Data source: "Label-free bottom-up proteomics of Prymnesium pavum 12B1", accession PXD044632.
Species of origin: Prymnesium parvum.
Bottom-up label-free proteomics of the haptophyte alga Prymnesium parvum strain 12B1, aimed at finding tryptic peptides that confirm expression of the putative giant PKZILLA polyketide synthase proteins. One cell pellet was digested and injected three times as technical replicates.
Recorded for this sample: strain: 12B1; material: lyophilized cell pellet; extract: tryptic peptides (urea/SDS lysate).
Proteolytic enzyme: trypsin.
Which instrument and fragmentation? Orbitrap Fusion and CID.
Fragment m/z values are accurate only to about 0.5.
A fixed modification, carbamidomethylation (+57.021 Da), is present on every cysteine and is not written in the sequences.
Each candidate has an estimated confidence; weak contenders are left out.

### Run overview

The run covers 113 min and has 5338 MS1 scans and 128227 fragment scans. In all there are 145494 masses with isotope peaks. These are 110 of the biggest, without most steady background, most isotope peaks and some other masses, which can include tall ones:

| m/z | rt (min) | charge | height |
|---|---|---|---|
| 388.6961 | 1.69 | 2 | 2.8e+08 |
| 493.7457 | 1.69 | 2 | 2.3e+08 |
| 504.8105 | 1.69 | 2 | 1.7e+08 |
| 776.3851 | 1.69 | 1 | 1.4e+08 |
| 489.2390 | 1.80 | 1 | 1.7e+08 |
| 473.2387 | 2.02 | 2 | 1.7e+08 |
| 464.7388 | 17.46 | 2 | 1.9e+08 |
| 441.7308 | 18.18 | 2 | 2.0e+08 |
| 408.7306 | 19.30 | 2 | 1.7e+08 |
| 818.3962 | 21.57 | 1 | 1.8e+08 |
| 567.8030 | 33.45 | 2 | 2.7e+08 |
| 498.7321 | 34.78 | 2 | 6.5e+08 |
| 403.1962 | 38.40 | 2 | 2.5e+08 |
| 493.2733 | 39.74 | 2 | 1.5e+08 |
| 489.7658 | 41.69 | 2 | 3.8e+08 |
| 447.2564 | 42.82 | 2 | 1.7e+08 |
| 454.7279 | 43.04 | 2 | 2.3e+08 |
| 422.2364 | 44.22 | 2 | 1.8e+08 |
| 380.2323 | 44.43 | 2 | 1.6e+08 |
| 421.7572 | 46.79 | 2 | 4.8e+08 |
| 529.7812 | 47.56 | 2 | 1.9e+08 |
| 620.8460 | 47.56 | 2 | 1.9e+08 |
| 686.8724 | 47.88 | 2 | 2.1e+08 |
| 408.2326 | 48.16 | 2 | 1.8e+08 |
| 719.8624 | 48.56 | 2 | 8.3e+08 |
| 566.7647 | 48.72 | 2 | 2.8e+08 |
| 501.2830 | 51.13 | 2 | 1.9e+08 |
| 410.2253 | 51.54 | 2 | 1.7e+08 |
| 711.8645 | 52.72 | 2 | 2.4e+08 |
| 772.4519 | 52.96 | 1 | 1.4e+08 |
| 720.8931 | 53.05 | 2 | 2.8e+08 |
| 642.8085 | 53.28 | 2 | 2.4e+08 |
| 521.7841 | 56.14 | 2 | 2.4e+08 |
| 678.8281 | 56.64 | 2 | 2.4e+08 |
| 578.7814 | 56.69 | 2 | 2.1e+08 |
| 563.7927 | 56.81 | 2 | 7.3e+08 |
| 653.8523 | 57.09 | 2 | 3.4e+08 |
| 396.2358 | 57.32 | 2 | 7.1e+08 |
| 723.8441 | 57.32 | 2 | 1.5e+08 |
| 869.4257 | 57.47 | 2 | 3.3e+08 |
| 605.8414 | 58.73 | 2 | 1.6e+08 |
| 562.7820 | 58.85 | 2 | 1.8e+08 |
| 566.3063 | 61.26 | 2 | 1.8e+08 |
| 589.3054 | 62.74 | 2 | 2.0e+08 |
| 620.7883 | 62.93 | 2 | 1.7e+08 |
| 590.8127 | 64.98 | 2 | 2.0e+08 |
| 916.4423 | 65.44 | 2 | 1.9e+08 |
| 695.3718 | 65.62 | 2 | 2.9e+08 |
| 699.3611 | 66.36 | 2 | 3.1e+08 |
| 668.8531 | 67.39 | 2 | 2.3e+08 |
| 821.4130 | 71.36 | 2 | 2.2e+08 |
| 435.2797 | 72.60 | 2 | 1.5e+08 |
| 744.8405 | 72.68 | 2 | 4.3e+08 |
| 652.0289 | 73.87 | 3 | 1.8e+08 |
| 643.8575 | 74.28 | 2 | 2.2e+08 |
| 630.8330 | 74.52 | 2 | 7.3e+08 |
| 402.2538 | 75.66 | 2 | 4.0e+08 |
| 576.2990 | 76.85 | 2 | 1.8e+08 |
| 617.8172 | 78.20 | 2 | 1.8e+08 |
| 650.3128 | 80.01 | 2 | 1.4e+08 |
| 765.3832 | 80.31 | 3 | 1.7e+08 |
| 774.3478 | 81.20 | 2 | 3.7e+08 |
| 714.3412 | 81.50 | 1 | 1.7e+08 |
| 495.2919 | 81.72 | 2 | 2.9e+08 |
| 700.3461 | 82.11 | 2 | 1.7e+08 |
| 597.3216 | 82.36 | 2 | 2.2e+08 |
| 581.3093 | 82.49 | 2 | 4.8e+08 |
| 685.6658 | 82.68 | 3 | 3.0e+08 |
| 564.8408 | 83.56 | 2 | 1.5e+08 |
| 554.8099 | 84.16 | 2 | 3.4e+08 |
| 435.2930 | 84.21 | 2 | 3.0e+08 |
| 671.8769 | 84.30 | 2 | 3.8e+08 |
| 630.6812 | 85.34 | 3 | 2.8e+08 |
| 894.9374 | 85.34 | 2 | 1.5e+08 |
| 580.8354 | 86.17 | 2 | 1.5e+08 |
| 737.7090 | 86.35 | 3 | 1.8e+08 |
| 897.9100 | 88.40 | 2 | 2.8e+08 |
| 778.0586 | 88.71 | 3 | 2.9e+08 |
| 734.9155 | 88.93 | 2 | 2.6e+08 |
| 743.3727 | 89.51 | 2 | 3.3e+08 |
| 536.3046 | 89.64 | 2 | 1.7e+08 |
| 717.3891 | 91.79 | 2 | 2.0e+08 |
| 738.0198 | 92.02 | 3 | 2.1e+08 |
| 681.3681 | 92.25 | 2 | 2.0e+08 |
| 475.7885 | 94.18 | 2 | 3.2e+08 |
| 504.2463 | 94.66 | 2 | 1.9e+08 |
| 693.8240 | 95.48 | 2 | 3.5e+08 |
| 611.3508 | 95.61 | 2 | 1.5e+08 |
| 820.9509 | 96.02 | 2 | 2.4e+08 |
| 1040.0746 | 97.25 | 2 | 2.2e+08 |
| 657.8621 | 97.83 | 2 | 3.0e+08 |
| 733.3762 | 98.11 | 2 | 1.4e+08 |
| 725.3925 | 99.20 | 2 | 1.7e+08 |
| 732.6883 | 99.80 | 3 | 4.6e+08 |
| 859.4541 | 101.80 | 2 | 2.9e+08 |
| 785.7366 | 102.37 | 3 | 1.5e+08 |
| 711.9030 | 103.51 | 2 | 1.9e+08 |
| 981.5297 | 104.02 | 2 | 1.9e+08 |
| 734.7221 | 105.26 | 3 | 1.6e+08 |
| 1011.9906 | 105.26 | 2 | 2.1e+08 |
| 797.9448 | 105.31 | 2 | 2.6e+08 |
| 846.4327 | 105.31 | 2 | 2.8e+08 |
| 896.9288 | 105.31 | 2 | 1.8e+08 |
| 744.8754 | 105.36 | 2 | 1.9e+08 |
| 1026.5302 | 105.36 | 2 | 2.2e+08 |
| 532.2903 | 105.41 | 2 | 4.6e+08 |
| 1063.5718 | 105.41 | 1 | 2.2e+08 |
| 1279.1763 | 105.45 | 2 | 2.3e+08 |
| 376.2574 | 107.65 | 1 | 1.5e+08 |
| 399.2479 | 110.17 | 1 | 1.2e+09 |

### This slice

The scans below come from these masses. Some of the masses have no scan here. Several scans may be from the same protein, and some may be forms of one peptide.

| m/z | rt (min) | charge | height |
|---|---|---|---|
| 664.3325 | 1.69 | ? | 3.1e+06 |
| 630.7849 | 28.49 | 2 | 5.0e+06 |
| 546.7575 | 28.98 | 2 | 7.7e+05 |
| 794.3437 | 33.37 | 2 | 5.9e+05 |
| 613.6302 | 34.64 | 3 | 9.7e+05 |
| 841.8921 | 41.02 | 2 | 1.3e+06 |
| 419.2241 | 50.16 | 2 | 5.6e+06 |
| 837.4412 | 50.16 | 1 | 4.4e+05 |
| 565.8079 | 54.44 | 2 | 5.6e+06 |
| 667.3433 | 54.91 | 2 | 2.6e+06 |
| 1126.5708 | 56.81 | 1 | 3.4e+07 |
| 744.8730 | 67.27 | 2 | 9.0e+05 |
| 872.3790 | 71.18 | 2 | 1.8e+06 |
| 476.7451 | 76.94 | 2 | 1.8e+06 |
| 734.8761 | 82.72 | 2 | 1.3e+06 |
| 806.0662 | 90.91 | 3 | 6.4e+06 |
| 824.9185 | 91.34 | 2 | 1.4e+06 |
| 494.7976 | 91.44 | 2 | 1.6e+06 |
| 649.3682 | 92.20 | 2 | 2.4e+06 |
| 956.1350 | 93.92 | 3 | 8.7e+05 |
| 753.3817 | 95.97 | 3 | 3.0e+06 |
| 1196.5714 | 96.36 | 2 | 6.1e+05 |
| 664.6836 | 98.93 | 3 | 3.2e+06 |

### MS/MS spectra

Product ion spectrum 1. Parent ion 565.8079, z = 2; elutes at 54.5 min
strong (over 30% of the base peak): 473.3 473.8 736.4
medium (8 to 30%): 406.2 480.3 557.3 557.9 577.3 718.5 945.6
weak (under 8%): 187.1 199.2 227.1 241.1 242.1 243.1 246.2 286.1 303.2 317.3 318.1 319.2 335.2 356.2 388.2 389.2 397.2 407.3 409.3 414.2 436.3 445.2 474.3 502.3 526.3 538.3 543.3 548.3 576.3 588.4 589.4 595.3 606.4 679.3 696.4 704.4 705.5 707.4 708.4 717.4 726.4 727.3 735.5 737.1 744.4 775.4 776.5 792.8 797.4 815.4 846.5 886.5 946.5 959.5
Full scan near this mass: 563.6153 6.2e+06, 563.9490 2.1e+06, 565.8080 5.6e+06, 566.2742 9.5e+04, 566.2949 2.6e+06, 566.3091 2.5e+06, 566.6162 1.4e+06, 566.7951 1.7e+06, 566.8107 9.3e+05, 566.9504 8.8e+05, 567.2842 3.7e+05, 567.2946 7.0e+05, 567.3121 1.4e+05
Identified fragments: 246.2 y2, 286.1 b3, 317.3 y3, 388.2 y4, 397.2 b4-17, 414.2 b4, 526.3 b5-17, 543.3 b5, 588.4 y6, 717.4 y7, 726.4 b7-17, 797.4 b8-17
Match: TALQESLAAAR (good) or ELLAQGISSGR (speculative)

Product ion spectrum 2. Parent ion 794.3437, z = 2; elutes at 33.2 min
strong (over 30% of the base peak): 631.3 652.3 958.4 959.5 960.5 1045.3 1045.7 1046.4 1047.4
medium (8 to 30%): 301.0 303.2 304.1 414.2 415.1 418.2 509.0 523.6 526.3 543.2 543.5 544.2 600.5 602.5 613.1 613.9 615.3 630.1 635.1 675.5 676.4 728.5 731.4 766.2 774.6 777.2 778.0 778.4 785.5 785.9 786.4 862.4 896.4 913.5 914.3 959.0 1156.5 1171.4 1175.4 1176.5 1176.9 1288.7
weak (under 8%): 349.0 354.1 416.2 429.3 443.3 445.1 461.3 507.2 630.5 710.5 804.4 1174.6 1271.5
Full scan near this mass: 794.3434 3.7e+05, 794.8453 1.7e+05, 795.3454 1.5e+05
Identified fragments: 301.0 b3, 303.2 y2, 414.2 b4, 418.2 y3, 526.3 b5-17, 543.2 b5, 613.1 b6-17, 630.1 b6, 675.5 y5, 710.5 b7-17, 766.2 b8-18, 785.5 precursor-18^2, 804.4 y6, 896.4 b9-17, 913.5 b9, 958.4 y8, 1045.3 y9, 1156.5 y10-18, 1174.6 y10
Match: DGQLESPGEEQDQR (firm)

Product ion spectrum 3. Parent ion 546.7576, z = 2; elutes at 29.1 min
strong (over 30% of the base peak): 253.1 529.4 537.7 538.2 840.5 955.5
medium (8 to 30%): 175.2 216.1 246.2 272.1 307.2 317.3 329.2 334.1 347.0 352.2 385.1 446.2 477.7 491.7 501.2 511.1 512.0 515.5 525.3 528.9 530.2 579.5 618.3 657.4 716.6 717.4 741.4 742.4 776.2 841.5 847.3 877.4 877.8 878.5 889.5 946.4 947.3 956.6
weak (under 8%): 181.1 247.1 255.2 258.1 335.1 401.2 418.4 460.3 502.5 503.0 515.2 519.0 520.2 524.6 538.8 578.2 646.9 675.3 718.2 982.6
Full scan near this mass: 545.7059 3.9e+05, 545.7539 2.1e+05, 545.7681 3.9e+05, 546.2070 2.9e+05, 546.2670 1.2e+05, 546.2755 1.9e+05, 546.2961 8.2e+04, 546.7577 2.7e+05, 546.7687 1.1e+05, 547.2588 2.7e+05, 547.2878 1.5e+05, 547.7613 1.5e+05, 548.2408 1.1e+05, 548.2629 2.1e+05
Identified fragments: 253.1 b2, 317.3 y3, 334.1 b3-18, 352.2 b3, 418.4 y4, 515.2 b4, 537.7 precursor-18^2, 578.2 y5, 657.4 b5-18, 675.3 b5, 741.4 y6, 742.4 y6 isotope, 776.2 b6, 840.5 y7, 841.5 y7 isotope, 889.5 b7, 946.4 b8, 955.5 y8, 956.6 y8 isotope
Match: HDVYCTLGK (firm)

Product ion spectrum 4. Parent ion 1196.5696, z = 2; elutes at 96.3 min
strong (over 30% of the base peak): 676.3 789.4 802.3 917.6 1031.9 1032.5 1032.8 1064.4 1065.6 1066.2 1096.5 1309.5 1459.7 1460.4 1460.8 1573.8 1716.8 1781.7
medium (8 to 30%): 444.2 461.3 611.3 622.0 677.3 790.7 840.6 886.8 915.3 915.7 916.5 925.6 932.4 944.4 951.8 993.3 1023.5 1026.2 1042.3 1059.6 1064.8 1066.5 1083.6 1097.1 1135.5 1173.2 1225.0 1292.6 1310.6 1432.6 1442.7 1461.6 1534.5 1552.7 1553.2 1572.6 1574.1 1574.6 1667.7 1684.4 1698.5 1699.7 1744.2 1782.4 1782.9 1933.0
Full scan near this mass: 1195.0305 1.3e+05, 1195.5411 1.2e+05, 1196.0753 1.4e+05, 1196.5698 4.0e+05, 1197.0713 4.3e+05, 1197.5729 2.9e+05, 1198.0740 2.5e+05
Identified fragments: 444.2 y3-17, 461.3 y3, 611.3 b6, 676.3 y5, 677.3 y5 isotope, 789.4 y6, 840.6 b8, 917.6 y7, 1031.9 y18^2, 1064.4 y8, 1083.6 b10, 1096.5 y19^2, 1135.5 y9, 1292.6 y11-17, 1309.5 y11, 1310.6 y11 isotope, 1552.7 y13, 1667.7 y14, 1699.7 b16-17, 1716.8 b16, 1781.7 y15
Match: SIEPALNDNESSAFQISQWQK (firm)

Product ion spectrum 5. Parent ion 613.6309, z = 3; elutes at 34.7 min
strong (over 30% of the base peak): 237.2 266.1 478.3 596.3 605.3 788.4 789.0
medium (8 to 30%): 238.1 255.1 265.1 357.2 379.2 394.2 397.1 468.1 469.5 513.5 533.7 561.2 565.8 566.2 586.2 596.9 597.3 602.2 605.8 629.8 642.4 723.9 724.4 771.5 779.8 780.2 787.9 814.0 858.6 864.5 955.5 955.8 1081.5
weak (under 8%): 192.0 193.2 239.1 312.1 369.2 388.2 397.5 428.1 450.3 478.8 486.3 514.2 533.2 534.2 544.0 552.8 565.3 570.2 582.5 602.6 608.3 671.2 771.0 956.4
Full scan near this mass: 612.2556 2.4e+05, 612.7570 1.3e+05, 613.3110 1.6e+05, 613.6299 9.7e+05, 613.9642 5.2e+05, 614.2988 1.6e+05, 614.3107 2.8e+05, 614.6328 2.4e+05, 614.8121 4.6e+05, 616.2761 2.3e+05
Identified fragments: 237.2 a2, 265.1 b2, 357.2 y3-17, 394.2 b3, 468.1 b8^2, 565.8 y11^2, 629.8 y12^2, 724.4 b14-18^2, 788.4 y15^2
Match: TYESTQPQAGSLSDAKR (good)

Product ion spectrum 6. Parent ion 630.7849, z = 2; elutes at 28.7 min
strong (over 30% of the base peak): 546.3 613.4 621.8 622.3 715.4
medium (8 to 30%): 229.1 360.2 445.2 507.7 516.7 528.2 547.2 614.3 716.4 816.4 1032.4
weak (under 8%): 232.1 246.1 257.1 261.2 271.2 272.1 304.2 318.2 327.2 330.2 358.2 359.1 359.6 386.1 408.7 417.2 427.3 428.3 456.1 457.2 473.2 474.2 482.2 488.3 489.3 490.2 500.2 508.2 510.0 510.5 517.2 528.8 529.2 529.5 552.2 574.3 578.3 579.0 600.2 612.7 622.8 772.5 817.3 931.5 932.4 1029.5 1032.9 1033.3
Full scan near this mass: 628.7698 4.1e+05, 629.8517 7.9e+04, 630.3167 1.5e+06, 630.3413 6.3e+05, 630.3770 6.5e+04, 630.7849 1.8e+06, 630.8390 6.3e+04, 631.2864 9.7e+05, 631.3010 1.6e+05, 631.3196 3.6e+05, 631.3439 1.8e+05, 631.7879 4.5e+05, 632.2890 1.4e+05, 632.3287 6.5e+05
Identified fragments: 229.1 b2, 232.1 y2, 330.2 b3, 358.2 y6^2, 360.2 y3, 408.7 y7^2, 417.2 a4, 427.3 b4-18, 445.2 b4, 489.3 y4, 490.2 y4 isotope, 507.7 y9-18^2, 516.7 y9^2, 528.2 b5-18, 546.3 b5, 547.2 b5 isotope, 574.3 y10^2, 621.8 precursor-18^2, 715.4 y6, 716.4 y6 isotope, 772.5 b7, 816.4 y7, 817.3 y7 isotope, 931.5 y8, 932.4 y8 isotope, 1029.5 b9, 1032.4 y9
Match: LDTDTPEEQGR (firm)

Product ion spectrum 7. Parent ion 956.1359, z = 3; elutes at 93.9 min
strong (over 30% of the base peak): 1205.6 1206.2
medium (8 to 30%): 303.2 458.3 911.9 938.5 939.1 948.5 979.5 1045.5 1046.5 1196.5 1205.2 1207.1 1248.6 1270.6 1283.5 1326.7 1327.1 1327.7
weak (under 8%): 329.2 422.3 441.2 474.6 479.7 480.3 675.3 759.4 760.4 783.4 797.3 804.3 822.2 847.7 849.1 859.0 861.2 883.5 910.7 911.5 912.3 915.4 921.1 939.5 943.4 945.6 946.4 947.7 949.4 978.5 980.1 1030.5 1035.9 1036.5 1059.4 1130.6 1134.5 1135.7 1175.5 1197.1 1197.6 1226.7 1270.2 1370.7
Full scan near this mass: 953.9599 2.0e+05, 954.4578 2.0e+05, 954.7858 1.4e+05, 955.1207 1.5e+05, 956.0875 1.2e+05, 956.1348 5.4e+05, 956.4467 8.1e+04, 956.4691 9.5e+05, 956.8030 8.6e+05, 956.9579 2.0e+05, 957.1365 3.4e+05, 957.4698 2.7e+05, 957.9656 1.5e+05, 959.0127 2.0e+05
Compared with scan 2, the neutral mass is about 1278.71 Da heavier. Recurring here: scan 2's y2, y5, y6 and y9.
Identified fragments: 303.2 y2, 329.2 b3, 441.2 b4-17, 458.3 b4, 479.7 y8^2, 675.3 y5, 797.3 b7, 804.3 y6, 910.7 b8, 911.9 b17^2, 943.4 y17^2, 1045.5 y9, 1205.6 y22^2, 1270.6 y11-17
Match: SQLEPELLAGLKDGQLESPGEEQDQR (good)

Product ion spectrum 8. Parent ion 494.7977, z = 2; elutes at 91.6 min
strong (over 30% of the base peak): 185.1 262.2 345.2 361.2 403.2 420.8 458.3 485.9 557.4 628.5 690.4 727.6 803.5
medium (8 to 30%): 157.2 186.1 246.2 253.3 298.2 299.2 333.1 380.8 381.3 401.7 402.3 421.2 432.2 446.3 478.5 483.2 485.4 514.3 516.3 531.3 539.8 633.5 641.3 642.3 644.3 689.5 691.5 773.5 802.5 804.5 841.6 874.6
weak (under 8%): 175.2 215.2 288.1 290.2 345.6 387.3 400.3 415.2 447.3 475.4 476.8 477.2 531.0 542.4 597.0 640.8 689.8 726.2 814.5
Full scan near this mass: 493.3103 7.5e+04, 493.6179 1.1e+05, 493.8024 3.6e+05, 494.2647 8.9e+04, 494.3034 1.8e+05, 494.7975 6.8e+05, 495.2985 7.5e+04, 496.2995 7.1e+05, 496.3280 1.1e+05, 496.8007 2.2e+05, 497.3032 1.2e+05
Identified fragments: 157.2 y1-18, 175.2 y1, 262.2 b2, 288.1 y2, 333.1 a3, 345.2 y3, 361.2 b3, 415.2 b4-17, 421.2 y8^2, 432.2 b4, 458.3 y4, 485.9 precursor-18^2, 514.3 b5-17, 531.3 b5, 557.4 y5, 628.5 y6, 644.3 b6, 727.6 y7, 814.5 b8, 841.6 y8
Match: FNVAVLGLR (firm)

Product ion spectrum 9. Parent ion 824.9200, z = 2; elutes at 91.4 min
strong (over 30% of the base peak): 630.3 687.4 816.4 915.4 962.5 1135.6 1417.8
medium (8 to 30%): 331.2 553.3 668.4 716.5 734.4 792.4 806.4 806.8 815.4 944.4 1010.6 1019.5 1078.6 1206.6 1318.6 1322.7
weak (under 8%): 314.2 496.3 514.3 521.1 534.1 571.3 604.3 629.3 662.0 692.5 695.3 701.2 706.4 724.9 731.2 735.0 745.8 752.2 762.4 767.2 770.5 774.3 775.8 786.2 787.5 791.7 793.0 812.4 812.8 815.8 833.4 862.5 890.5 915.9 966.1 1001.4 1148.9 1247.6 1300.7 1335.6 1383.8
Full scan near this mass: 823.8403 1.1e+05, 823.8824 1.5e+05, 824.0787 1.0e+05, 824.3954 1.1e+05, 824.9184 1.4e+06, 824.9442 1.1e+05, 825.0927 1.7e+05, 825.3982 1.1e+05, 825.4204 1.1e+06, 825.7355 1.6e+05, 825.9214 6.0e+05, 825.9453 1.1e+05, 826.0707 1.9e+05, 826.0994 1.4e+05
Identified fragments: 331.2 y3, 496.3 b5-18, 514.3 b5, 553.3 b6-18, 571.3 b6, 630.3 y6, 668.4 y13^2, 687.4 y7, 706.4 a7, 716.5 b7-18, 724.9 y14^2, 734.4 b7, 815.4 b8-18, 816.4 y8, 833.4 b8, 915.4 y9, 944.4 b9-18, 962.5 b9, 1019.5 b10, 1078.6 y10, 1135.6 y11, 1206.6 y12, 1247.6 b12, 1300.7 b13-18, 1318.6 b13, 1335.6 y13, 1417.8 b14
Match: SLLEAGYVEGPMAVGR (firm)

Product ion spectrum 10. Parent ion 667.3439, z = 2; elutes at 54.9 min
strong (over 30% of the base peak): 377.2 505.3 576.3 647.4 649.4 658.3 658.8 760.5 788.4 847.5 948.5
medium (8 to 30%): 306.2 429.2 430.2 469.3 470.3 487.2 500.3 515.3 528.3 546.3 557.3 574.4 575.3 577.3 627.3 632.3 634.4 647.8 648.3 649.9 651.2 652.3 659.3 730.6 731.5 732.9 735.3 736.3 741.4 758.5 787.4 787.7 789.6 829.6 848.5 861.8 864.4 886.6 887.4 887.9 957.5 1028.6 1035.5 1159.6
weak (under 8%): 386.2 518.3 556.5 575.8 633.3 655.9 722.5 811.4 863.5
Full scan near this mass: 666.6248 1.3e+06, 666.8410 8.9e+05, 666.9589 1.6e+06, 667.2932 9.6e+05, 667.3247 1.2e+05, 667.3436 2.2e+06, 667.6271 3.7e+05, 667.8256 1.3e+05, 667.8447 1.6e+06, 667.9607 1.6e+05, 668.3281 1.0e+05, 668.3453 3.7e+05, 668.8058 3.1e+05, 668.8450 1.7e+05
Identified fragments: 306.2 y2, 377.2 y3, 386.2 b4, 469.3 b5-18, 505.3 y4, 518.3 y10^2, 546.3 a6, 556.5 b6-18, 557.3 b6-17, 574.4 b6, 576.3 y5, 577.3 y5 isotope, 647.4 y6, 658.3 precursor-18^2, 741.4 b8-17, 758.5 b8, 760.5 y7, 811.4 b9-18, 829.6 b9, 847.5 y8, 848.5 y8 isotope, 948.5 y9, 957.5 b10, 1028.6 b11, 1035.5 y10, 1159.6 b12
Match: LANSTSIAAQAMR (firm)

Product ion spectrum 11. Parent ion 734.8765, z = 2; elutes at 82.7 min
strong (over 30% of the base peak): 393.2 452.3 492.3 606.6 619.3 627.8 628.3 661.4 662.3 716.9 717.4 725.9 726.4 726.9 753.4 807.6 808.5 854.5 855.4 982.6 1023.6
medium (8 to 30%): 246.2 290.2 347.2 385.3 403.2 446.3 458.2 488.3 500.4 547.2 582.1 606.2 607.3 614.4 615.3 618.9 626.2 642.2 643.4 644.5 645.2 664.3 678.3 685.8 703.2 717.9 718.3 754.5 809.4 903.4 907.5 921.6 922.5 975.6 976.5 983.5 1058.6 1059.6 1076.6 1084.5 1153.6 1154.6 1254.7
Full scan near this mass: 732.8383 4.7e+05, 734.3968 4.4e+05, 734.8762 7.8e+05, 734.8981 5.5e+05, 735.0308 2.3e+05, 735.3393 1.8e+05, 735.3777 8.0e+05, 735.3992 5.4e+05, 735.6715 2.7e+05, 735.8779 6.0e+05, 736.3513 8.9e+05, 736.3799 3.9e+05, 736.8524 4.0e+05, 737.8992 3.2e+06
Identified fragments: 246.2 y2, 393.2 y3, 492.3 y4, 615.3 b6, 627.8 y11^2, 678.3 y12^2, 725.9 precursor-18^2, 753.4 y6, 754.5 y6 isotope, 854.5 y7, 855.4 y7 isotope, 982.6 y8, 983.5 y8 isotope, 1058.6 b10-18, 1076.6 b10, 1153.6 y10, 1154.6 y10 isotope, 1254.7 y11
Match: LTTGNQTFNVFAR (firm)

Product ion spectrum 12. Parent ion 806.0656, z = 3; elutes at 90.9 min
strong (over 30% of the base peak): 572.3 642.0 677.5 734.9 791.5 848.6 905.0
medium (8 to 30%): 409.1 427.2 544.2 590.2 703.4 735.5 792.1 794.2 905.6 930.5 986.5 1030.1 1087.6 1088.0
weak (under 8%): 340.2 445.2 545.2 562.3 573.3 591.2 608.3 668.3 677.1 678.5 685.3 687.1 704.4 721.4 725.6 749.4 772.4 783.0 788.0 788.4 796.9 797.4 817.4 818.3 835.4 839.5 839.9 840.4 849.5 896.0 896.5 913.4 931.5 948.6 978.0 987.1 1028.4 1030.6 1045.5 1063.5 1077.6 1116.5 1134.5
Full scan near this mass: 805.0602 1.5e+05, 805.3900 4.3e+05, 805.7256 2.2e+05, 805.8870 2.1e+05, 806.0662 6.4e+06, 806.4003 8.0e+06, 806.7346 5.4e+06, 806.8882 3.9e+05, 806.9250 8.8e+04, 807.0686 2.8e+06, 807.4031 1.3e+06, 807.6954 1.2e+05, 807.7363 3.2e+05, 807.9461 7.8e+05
Identified fragments: 340.2 b3-18, 427.2 b4-18, 445.2 b4, 590.2 b5-18, 591.2 b5-18 isotope, 608.3 b5, 642.0 y11^2, 677.5 y12^2, 703.4 b6-18, 704.4 b6-18 isotope, 721.4 b6, 734.9 y13^2, 791.5 y14^2, 817.4 b7-18, 818.3 b7-18 isotope, 835.4 b7, 848.6 y15^2, 905.0 y16^2, 930.5 b8-18, 931.5 b8-18 isotope, 948.6 b8, 986.5 y17^2, 1030.1 y18^2, 1045.5 b9-18, 1063.5 b9, 1087.6 y19^2, 1116.5 b10-18, 1134.5 b10
Match: ELDSYLNIDAPTTHTTQLIDR (good)

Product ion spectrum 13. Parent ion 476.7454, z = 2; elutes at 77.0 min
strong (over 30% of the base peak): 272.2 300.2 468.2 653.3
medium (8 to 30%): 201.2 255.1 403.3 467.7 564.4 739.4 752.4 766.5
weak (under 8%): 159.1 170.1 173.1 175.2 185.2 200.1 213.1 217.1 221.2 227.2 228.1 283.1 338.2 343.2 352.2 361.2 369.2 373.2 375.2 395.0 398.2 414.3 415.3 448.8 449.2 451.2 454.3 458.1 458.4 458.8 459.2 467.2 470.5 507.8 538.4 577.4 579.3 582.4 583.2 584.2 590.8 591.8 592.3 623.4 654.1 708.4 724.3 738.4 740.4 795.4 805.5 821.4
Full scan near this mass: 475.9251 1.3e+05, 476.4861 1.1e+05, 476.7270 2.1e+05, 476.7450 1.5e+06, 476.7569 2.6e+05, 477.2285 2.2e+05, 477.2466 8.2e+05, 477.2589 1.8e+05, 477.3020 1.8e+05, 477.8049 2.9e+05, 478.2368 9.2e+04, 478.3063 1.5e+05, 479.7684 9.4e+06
Identified fragments: 175.2 y1, 272.2 a2, 300.2 b2, 338.2 y2, 451.2 y3, 468.2 precursor-18^2, 538.4 y4, 653.3 y5, 766.5 y6
Match: WIDSLYR (firm)

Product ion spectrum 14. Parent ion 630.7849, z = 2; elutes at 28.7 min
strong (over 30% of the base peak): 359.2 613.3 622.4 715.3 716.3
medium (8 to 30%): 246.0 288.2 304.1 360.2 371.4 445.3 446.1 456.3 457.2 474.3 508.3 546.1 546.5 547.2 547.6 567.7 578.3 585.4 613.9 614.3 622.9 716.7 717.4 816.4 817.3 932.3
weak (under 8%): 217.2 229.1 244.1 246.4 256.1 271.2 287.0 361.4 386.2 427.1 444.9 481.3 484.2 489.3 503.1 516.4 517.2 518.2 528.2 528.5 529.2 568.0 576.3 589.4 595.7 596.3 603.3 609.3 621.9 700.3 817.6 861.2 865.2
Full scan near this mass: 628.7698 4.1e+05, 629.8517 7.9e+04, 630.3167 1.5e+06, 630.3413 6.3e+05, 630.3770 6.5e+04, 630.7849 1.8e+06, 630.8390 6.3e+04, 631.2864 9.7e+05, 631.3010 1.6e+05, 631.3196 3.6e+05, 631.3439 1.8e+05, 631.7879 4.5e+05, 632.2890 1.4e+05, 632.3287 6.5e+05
The same precursor as scan 6 and at about the same time. The peaks in common include scan 6's b2, b4, b5, y4, y6 and y7.
Identified fragments: 229.1 b2, 427.1 b4-18, 445.3 b4, 489.3 y4, 528.2 b5-18, 546.1 b5, 621.9 precursor-18^2, 715.3 y6, 816.4 y7
Match: LDTDTPEEQGR (firm)

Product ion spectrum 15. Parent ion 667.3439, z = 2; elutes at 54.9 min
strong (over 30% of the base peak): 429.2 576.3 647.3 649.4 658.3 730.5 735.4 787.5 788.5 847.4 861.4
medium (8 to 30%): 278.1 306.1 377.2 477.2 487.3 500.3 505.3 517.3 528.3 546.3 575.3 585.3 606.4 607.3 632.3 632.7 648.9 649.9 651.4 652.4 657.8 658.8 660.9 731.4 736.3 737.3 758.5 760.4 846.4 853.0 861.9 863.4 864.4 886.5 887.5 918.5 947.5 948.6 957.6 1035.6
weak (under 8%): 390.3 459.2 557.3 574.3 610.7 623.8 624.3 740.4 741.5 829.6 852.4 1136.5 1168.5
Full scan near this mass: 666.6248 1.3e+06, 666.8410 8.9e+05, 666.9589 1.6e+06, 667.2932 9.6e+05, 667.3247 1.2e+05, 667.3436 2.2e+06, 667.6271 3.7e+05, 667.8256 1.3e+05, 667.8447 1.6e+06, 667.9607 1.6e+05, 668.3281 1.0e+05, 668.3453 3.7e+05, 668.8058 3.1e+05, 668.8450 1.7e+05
Same precursor as scan 10 and at about the same time. Recurring here: scan 10's y3, y4, y5, y6, y7, y8, y9 and y10.
Identified fragments: 306.1 y2, 377.2 y3, 459.2 a5, 487.3 b5, 505.3 y4, 546.3 a6, 557.3 b6-17, 574.3 b6, 575.3 y11^2, 576.3 y5, 610.7 y12^2, 647.3 y6, 658.3 precursor-18^2, 740.4 b8-18, 741.5 b8-17, 758.5 b8, 760.4 y7, 847.4 y8, 948.6 y9, 957.6 b10, 1035.6 y10
Match: LANSTSIAAQAMR (firm)

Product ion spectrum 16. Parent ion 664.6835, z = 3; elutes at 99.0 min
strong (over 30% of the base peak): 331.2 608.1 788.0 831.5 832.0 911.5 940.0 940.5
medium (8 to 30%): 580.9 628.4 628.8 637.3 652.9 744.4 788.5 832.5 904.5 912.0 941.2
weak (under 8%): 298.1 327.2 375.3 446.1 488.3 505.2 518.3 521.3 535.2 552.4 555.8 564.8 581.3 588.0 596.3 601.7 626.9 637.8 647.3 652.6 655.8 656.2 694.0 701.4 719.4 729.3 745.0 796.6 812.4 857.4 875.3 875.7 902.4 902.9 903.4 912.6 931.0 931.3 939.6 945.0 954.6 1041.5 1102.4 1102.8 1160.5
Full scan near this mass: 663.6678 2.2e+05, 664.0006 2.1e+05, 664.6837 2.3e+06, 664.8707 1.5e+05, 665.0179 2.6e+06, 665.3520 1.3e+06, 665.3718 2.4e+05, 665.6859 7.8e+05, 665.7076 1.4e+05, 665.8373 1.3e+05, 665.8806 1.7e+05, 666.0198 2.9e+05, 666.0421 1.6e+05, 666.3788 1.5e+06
Identified fragments: 331.2 b3, 505.2 b5, 518.3 y4-17, 535.2 y4, 552.4 y9^2, 580.9 y10^2, 608.1 y16^3, 628.4 y11-18^2, 637.3 y11^2, 694.0 y12^2, 701.4 b7-18, 719.4 b7, 744.4 y13^2, 788.0 y14^2, 831.5 y15^2, 911.5 y16^2, 940.0 y17^2, 1160.5 y10
Match: LGCSSTLLGPDKLDQFLK (firm)

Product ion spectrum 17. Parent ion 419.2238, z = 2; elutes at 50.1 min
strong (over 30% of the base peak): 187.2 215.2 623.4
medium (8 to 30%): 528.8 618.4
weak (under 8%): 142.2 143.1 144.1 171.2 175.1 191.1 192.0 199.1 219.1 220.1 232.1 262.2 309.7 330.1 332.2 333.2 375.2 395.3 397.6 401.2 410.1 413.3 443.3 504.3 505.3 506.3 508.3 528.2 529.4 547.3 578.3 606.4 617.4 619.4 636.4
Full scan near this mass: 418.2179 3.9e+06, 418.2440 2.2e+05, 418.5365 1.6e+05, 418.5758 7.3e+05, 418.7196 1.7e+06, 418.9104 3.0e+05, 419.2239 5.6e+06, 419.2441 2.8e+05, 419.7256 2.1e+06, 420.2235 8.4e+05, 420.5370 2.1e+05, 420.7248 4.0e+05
Identified fragments: 187.2 a2, 215.2 b2, 232.1 y2, 330.1 b3, 395.3 y3, 443.3 b4, 508.3 y4, 623.4 y5
Match: TIDLYGR (firm)

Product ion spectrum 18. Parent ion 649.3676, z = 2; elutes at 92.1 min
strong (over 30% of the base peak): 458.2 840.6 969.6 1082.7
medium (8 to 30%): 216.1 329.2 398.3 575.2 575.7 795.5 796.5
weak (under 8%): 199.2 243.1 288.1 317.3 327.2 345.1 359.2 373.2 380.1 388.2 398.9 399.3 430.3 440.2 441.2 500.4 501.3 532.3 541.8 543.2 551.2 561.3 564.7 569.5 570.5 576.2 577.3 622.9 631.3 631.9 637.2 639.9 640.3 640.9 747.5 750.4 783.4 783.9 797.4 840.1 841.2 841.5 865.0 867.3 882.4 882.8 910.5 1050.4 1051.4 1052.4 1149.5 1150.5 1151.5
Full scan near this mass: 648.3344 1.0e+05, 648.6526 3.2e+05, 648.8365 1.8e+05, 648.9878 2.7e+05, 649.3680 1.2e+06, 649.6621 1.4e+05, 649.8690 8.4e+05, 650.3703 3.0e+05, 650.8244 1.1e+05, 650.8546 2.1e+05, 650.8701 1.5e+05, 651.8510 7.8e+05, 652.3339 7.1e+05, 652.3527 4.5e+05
Relative to scan 7, the neutral mass is about 1568.67 Da lighter. Recurring here: that scan's b3, b4, b7 and b8.
Identified fragments: 199.2 b2-17, 216.1 b2, 243.1 y2-17, 317.3 y3, 329.2 b3, 388.2 y4, 430.3 a4, 440.2 b4-18, 441.2 b4-17, 458.2 b4, 501.3 y5, 797.4 b7, 840.6 y8, 910.5 b8, 969.6 y9, 1082.7 y10
Match: SQLEPELLAGLK (firm)

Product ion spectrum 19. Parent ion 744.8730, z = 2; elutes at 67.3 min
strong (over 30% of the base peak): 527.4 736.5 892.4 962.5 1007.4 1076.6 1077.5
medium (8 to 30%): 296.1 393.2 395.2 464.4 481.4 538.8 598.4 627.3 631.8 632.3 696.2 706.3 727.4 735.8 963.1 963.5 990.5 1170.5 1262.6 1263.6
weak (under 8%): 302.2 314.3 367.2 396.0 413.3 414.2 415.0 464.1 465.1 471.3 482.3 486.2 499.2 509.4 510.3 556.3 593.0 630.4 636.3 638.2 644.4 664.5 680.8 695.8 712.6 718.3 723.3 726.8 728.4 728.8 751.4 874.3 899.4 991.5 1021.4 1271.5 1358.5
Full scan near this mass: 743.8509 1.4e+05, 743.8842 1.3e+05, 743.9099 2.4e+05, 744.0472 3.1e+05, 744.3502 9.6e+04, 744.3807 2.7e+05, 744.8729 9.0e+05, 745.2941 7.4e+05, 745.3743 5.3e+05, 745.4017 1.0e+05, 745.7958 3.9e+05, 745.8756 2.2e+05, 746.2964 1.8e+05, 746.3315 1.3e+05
Identified fragments: 296.1 b3-18, 314.3 b3, 393.2 y3, 395.2 b4-18, 396.0 b4-18 isotope, 413.3 b4, 464.4 y4, 509.4 b5-18, 527.4 b5, 538.8 y10^2, 631.8 y12^2, 735.8 precursor-18^2, 751.4 y7, 962.5 y9, 1076.6 y10, 1077.5 y10 isotope, 1262.6 y12
Match: LISVNPNSAEASMR (firm)

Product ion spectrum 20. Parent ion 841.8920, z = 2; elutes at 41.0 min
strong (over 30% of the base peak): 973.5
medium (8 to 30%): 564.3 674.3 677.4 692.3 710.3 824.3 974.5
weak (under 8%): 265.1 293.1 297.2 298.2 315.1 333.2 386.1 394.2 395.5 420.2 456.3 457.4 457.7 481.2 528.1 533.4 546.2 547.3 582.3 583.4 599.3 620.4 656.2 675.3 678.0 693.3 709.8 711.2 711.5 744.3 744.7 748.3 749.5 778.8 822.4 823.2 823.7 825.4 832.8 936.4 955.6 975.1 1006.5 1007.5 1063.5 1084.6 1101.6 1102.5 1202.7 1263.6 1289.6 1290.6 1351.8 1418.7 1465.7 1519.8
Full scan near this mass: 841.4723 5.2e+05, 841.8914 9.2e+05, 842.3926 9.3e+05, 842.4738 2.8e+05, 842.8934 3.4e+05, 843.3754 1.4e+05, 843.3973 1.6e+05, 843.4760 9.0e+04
Against scan 5, the neutral mass is about 156.10 Da lighter. The peaks in common include scan 5's b2 and b3. Moved by the same mass, divided by the ion's charge: that scan's y15^2 to 709.8 (y14^2 here).
Identified fragments: 265.1 b2, 333.2 y3, 394.2 b3, 420.2 y4, 481.2 b4, 533.4 y5, 564.3 b5-18, 582.3 b5, 620.4 y6, 677.4 y7, 692.3 b6-18, 709.8 y14^2, 710.3 b6, 711.2 b6 isotope, 748.3 y8, 749.5 y8 isotope, 955.6 y10-18, 973.5 y10, 974.5 y10 isotope, 1006.5 b9, 1007.5 b9 isotope, 1101.6 y11, 1102.5 y11 isotope, 1202.7 y12, 1263.6 b12, 1289.6 y13, 1290.6 y13 isotope, 1465.7 b14
Match: TYESTQPQAGSLSDAK (firm)

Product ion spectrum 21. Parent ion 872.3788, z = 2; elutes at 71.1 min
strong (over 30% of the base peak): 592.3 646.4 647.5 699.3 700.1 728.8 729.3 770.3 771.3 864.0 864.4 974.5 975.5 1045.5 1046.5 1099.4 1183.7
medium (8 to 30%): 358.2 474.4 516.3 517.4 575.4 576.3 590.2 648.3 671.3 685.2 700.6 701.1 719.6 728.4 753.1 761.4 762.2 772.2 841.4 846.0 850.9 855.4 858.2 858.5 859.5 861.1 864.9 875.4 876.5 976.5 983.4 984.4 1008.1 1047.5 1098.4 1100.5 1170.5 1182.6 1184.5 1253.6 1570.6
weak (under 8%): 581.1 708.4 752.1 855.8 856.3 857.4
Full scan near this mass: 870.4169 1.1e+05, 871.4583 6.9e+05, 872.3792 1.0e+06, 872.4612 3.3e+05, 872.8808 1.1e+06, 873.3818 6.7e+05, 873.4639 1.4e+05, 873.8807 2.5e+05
Identified fragments: 358.2 b3-18, 474.4 y4, 575.4 y5, 646.4 y6, 671.3 a6, 699.3 b6, 700.1 b6 isotope, 728.8 y14^2, 752.1 b7-18, 761.4 y7, 762.2 y7 isotope, 770.3 b7, 841.4 a8, 857.4 y8-18, 858.5 y8-17, 859.5 y8-17 isotope, 875.4 y8, 974.5 y9, 983.4 b9, 1045.5 y10, 1098.4 b10, 1182.6 y11, 1253.6 b12-17, 1570.6 y15
Match: [Acetyl]-MDSGEHAVNDATGLER (firm)

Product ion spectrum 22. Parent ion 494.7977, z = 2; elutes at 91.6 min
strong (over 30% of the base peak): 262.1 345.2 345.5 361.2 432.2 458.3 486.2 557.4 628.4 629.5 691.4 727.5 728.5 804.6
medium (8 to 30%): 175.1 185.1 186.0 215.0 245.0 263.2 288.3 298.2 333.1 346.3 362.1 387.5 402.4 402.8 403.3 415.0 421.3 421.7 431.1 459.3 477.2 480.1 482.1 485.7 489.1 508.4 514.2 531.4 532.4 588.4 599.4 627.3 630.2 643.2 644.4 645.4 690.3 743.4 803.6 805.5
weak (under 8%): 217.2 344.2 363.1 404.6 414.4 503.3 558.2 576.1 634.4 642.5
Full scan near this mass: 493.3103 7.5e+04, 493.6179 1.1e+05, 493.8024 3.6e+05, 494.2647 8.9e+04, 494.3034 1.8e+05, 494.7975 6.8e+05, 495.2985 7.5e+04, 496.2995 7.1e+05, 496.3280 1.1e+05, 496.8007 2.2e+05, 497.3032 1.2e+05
The same precursor as scan 8 and at about the same time. The peaks in common include scan 8's y1, y2, y3, y4, y5, y6, y7 and y8^2.
Identified fragments: 175.1 y1, 262.1 b2, 288.3 y2, 333.1 a3, 344.2 b3-17, 345.2 y3, 361.2 b3, 362.1 b3 isotope, 421.3 y8^2, 432.2 b4, 458.3 y4, 459.3 y4 isotope, 485.7 precursor-18^2, 503.3 a5, 514.2 b5-17, 531.4 b5, 532.4 b5 isotope, 557.4 y5, 558.2 y5 isotope, 627.3 b6-17, 628.4 y6, 629.5 y6 isotope, 644.4 b6, 727.5 y7, 728.5 y7 isotope
Match: FNVAVLGLR (firm)

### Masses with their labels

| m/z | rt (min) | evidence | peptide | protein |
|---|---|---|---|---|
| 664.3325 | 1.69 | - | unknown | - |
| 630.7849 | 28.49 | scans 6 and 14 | LDTDTPEEQGR | EF-hand domain-containing protein 1 (A0AB34IVV9) |
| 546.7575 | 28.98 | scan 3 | HDVYCTLGK | Ion transport domain-containing protein (A0AB34K3W2) |
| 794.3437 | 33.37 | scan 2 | DGQLESPGEEQDQR | Ion transport domain-containing protein (A0AB34K3W2) |
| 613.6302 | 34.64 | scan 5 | TYESTQPQAGSLSDAKR | Ion transport domain-containing protein (A0AB34K3W2) |
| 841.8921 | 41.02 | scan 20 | TYESTQPQAGSLSDAK | Ion transport domain-containing protein (A0AB34K3W2) |
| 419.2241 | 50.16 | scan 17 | TIDLYGR | EF-hand domain-containing protein 1 (A0AB34IVV9) |
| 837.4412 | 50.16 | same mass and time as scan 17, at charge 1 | TIDLYGR | EF-hand domain-containing protein 1 (A0AB34IVV9) |
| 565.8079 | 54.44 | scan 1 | TALQESLAAAR | Ion transport domain-containing protein (A0AB34K3W2) |
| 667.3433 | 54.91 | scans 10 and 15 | LANSTSIAAQAMR | Ion transport domain-containing protein (A0AB34K3W2) |
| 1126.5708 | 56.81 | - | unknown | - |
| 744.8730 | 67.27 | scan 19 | LISVNPNSAEASMR | Ion transport domain-containing protein (A0AB34K3W2) |
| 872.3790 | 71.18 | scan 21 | [Acetyl]-MDSGEHAVNDATGLER | Ion transport domain-containing protein (A0AB34K3W2) |
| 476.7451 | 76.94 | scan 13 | WIDSLYR | Ion transport domain-containing protein (A0AB34K3W2) |
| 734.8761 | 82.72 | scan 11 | LTTGNQTFNVFAR | Ion transport domain-containing protein (A0AB34K3W2) |
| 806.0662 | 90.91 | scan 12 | ELDSYLNIDAPTTHTTQLIDR | EF-hand domain-containing protein 1 (A0AB34IVV9) |
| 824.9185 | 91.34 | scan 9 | SLLEAGYVEGPMAVGR | Ion transport domain-containing protein (A0AB34K3W2) |
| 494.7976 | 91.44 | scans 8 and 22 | FNVAVLGLR | Ion transport domain-containing protein (A0AB34K3W2) |
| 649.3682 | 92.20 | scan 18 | SQLEPELLAGLK | Ion transport domain-containing protein (A0AB34K3W2) |
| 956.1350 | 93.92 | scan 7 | SQLEPELLAGLKDGQLESPGEEQDQR | Ion transport domain-containing protein (A0AB34K3W2) |
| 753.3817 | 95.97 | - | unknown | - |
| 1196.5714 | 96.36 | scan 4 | SIEPALNDNESSAFQISQWQK | Ion transport domain-containing protein (A0AB34K3W2) |
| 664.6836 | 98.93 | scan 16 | LGCSSTLLGPDKLDQFLK | EF-hand domain-containing protein 1 (A0AB34IVV9) |

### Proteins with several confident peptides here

- Scans 1, 2, 3, 4, 5, 7, 8, 9, 10, 11, 13, 15, 18, 19, 20, 21 and 22: 15 peptides of Ion transport domain-containing protein (AB1Y20_010086, A0AB34K3W2). These scans cover residues 1-16, 39-67, 143-151, 322-335, 367-377, 490-502, 983-999, 1004-1024, 1044-1050, 1061-1086 and 1096-1104 of its 1115 residues.
- Scans 6, 12, 14, 16 and 17: 4 peptides of EF-hand domain-containing protein 1 (AB1Y20_007669, A0AB34IVV9). These scans cover residues 185-191, 259-276, 339-359 and 473-483 of its 648 residues.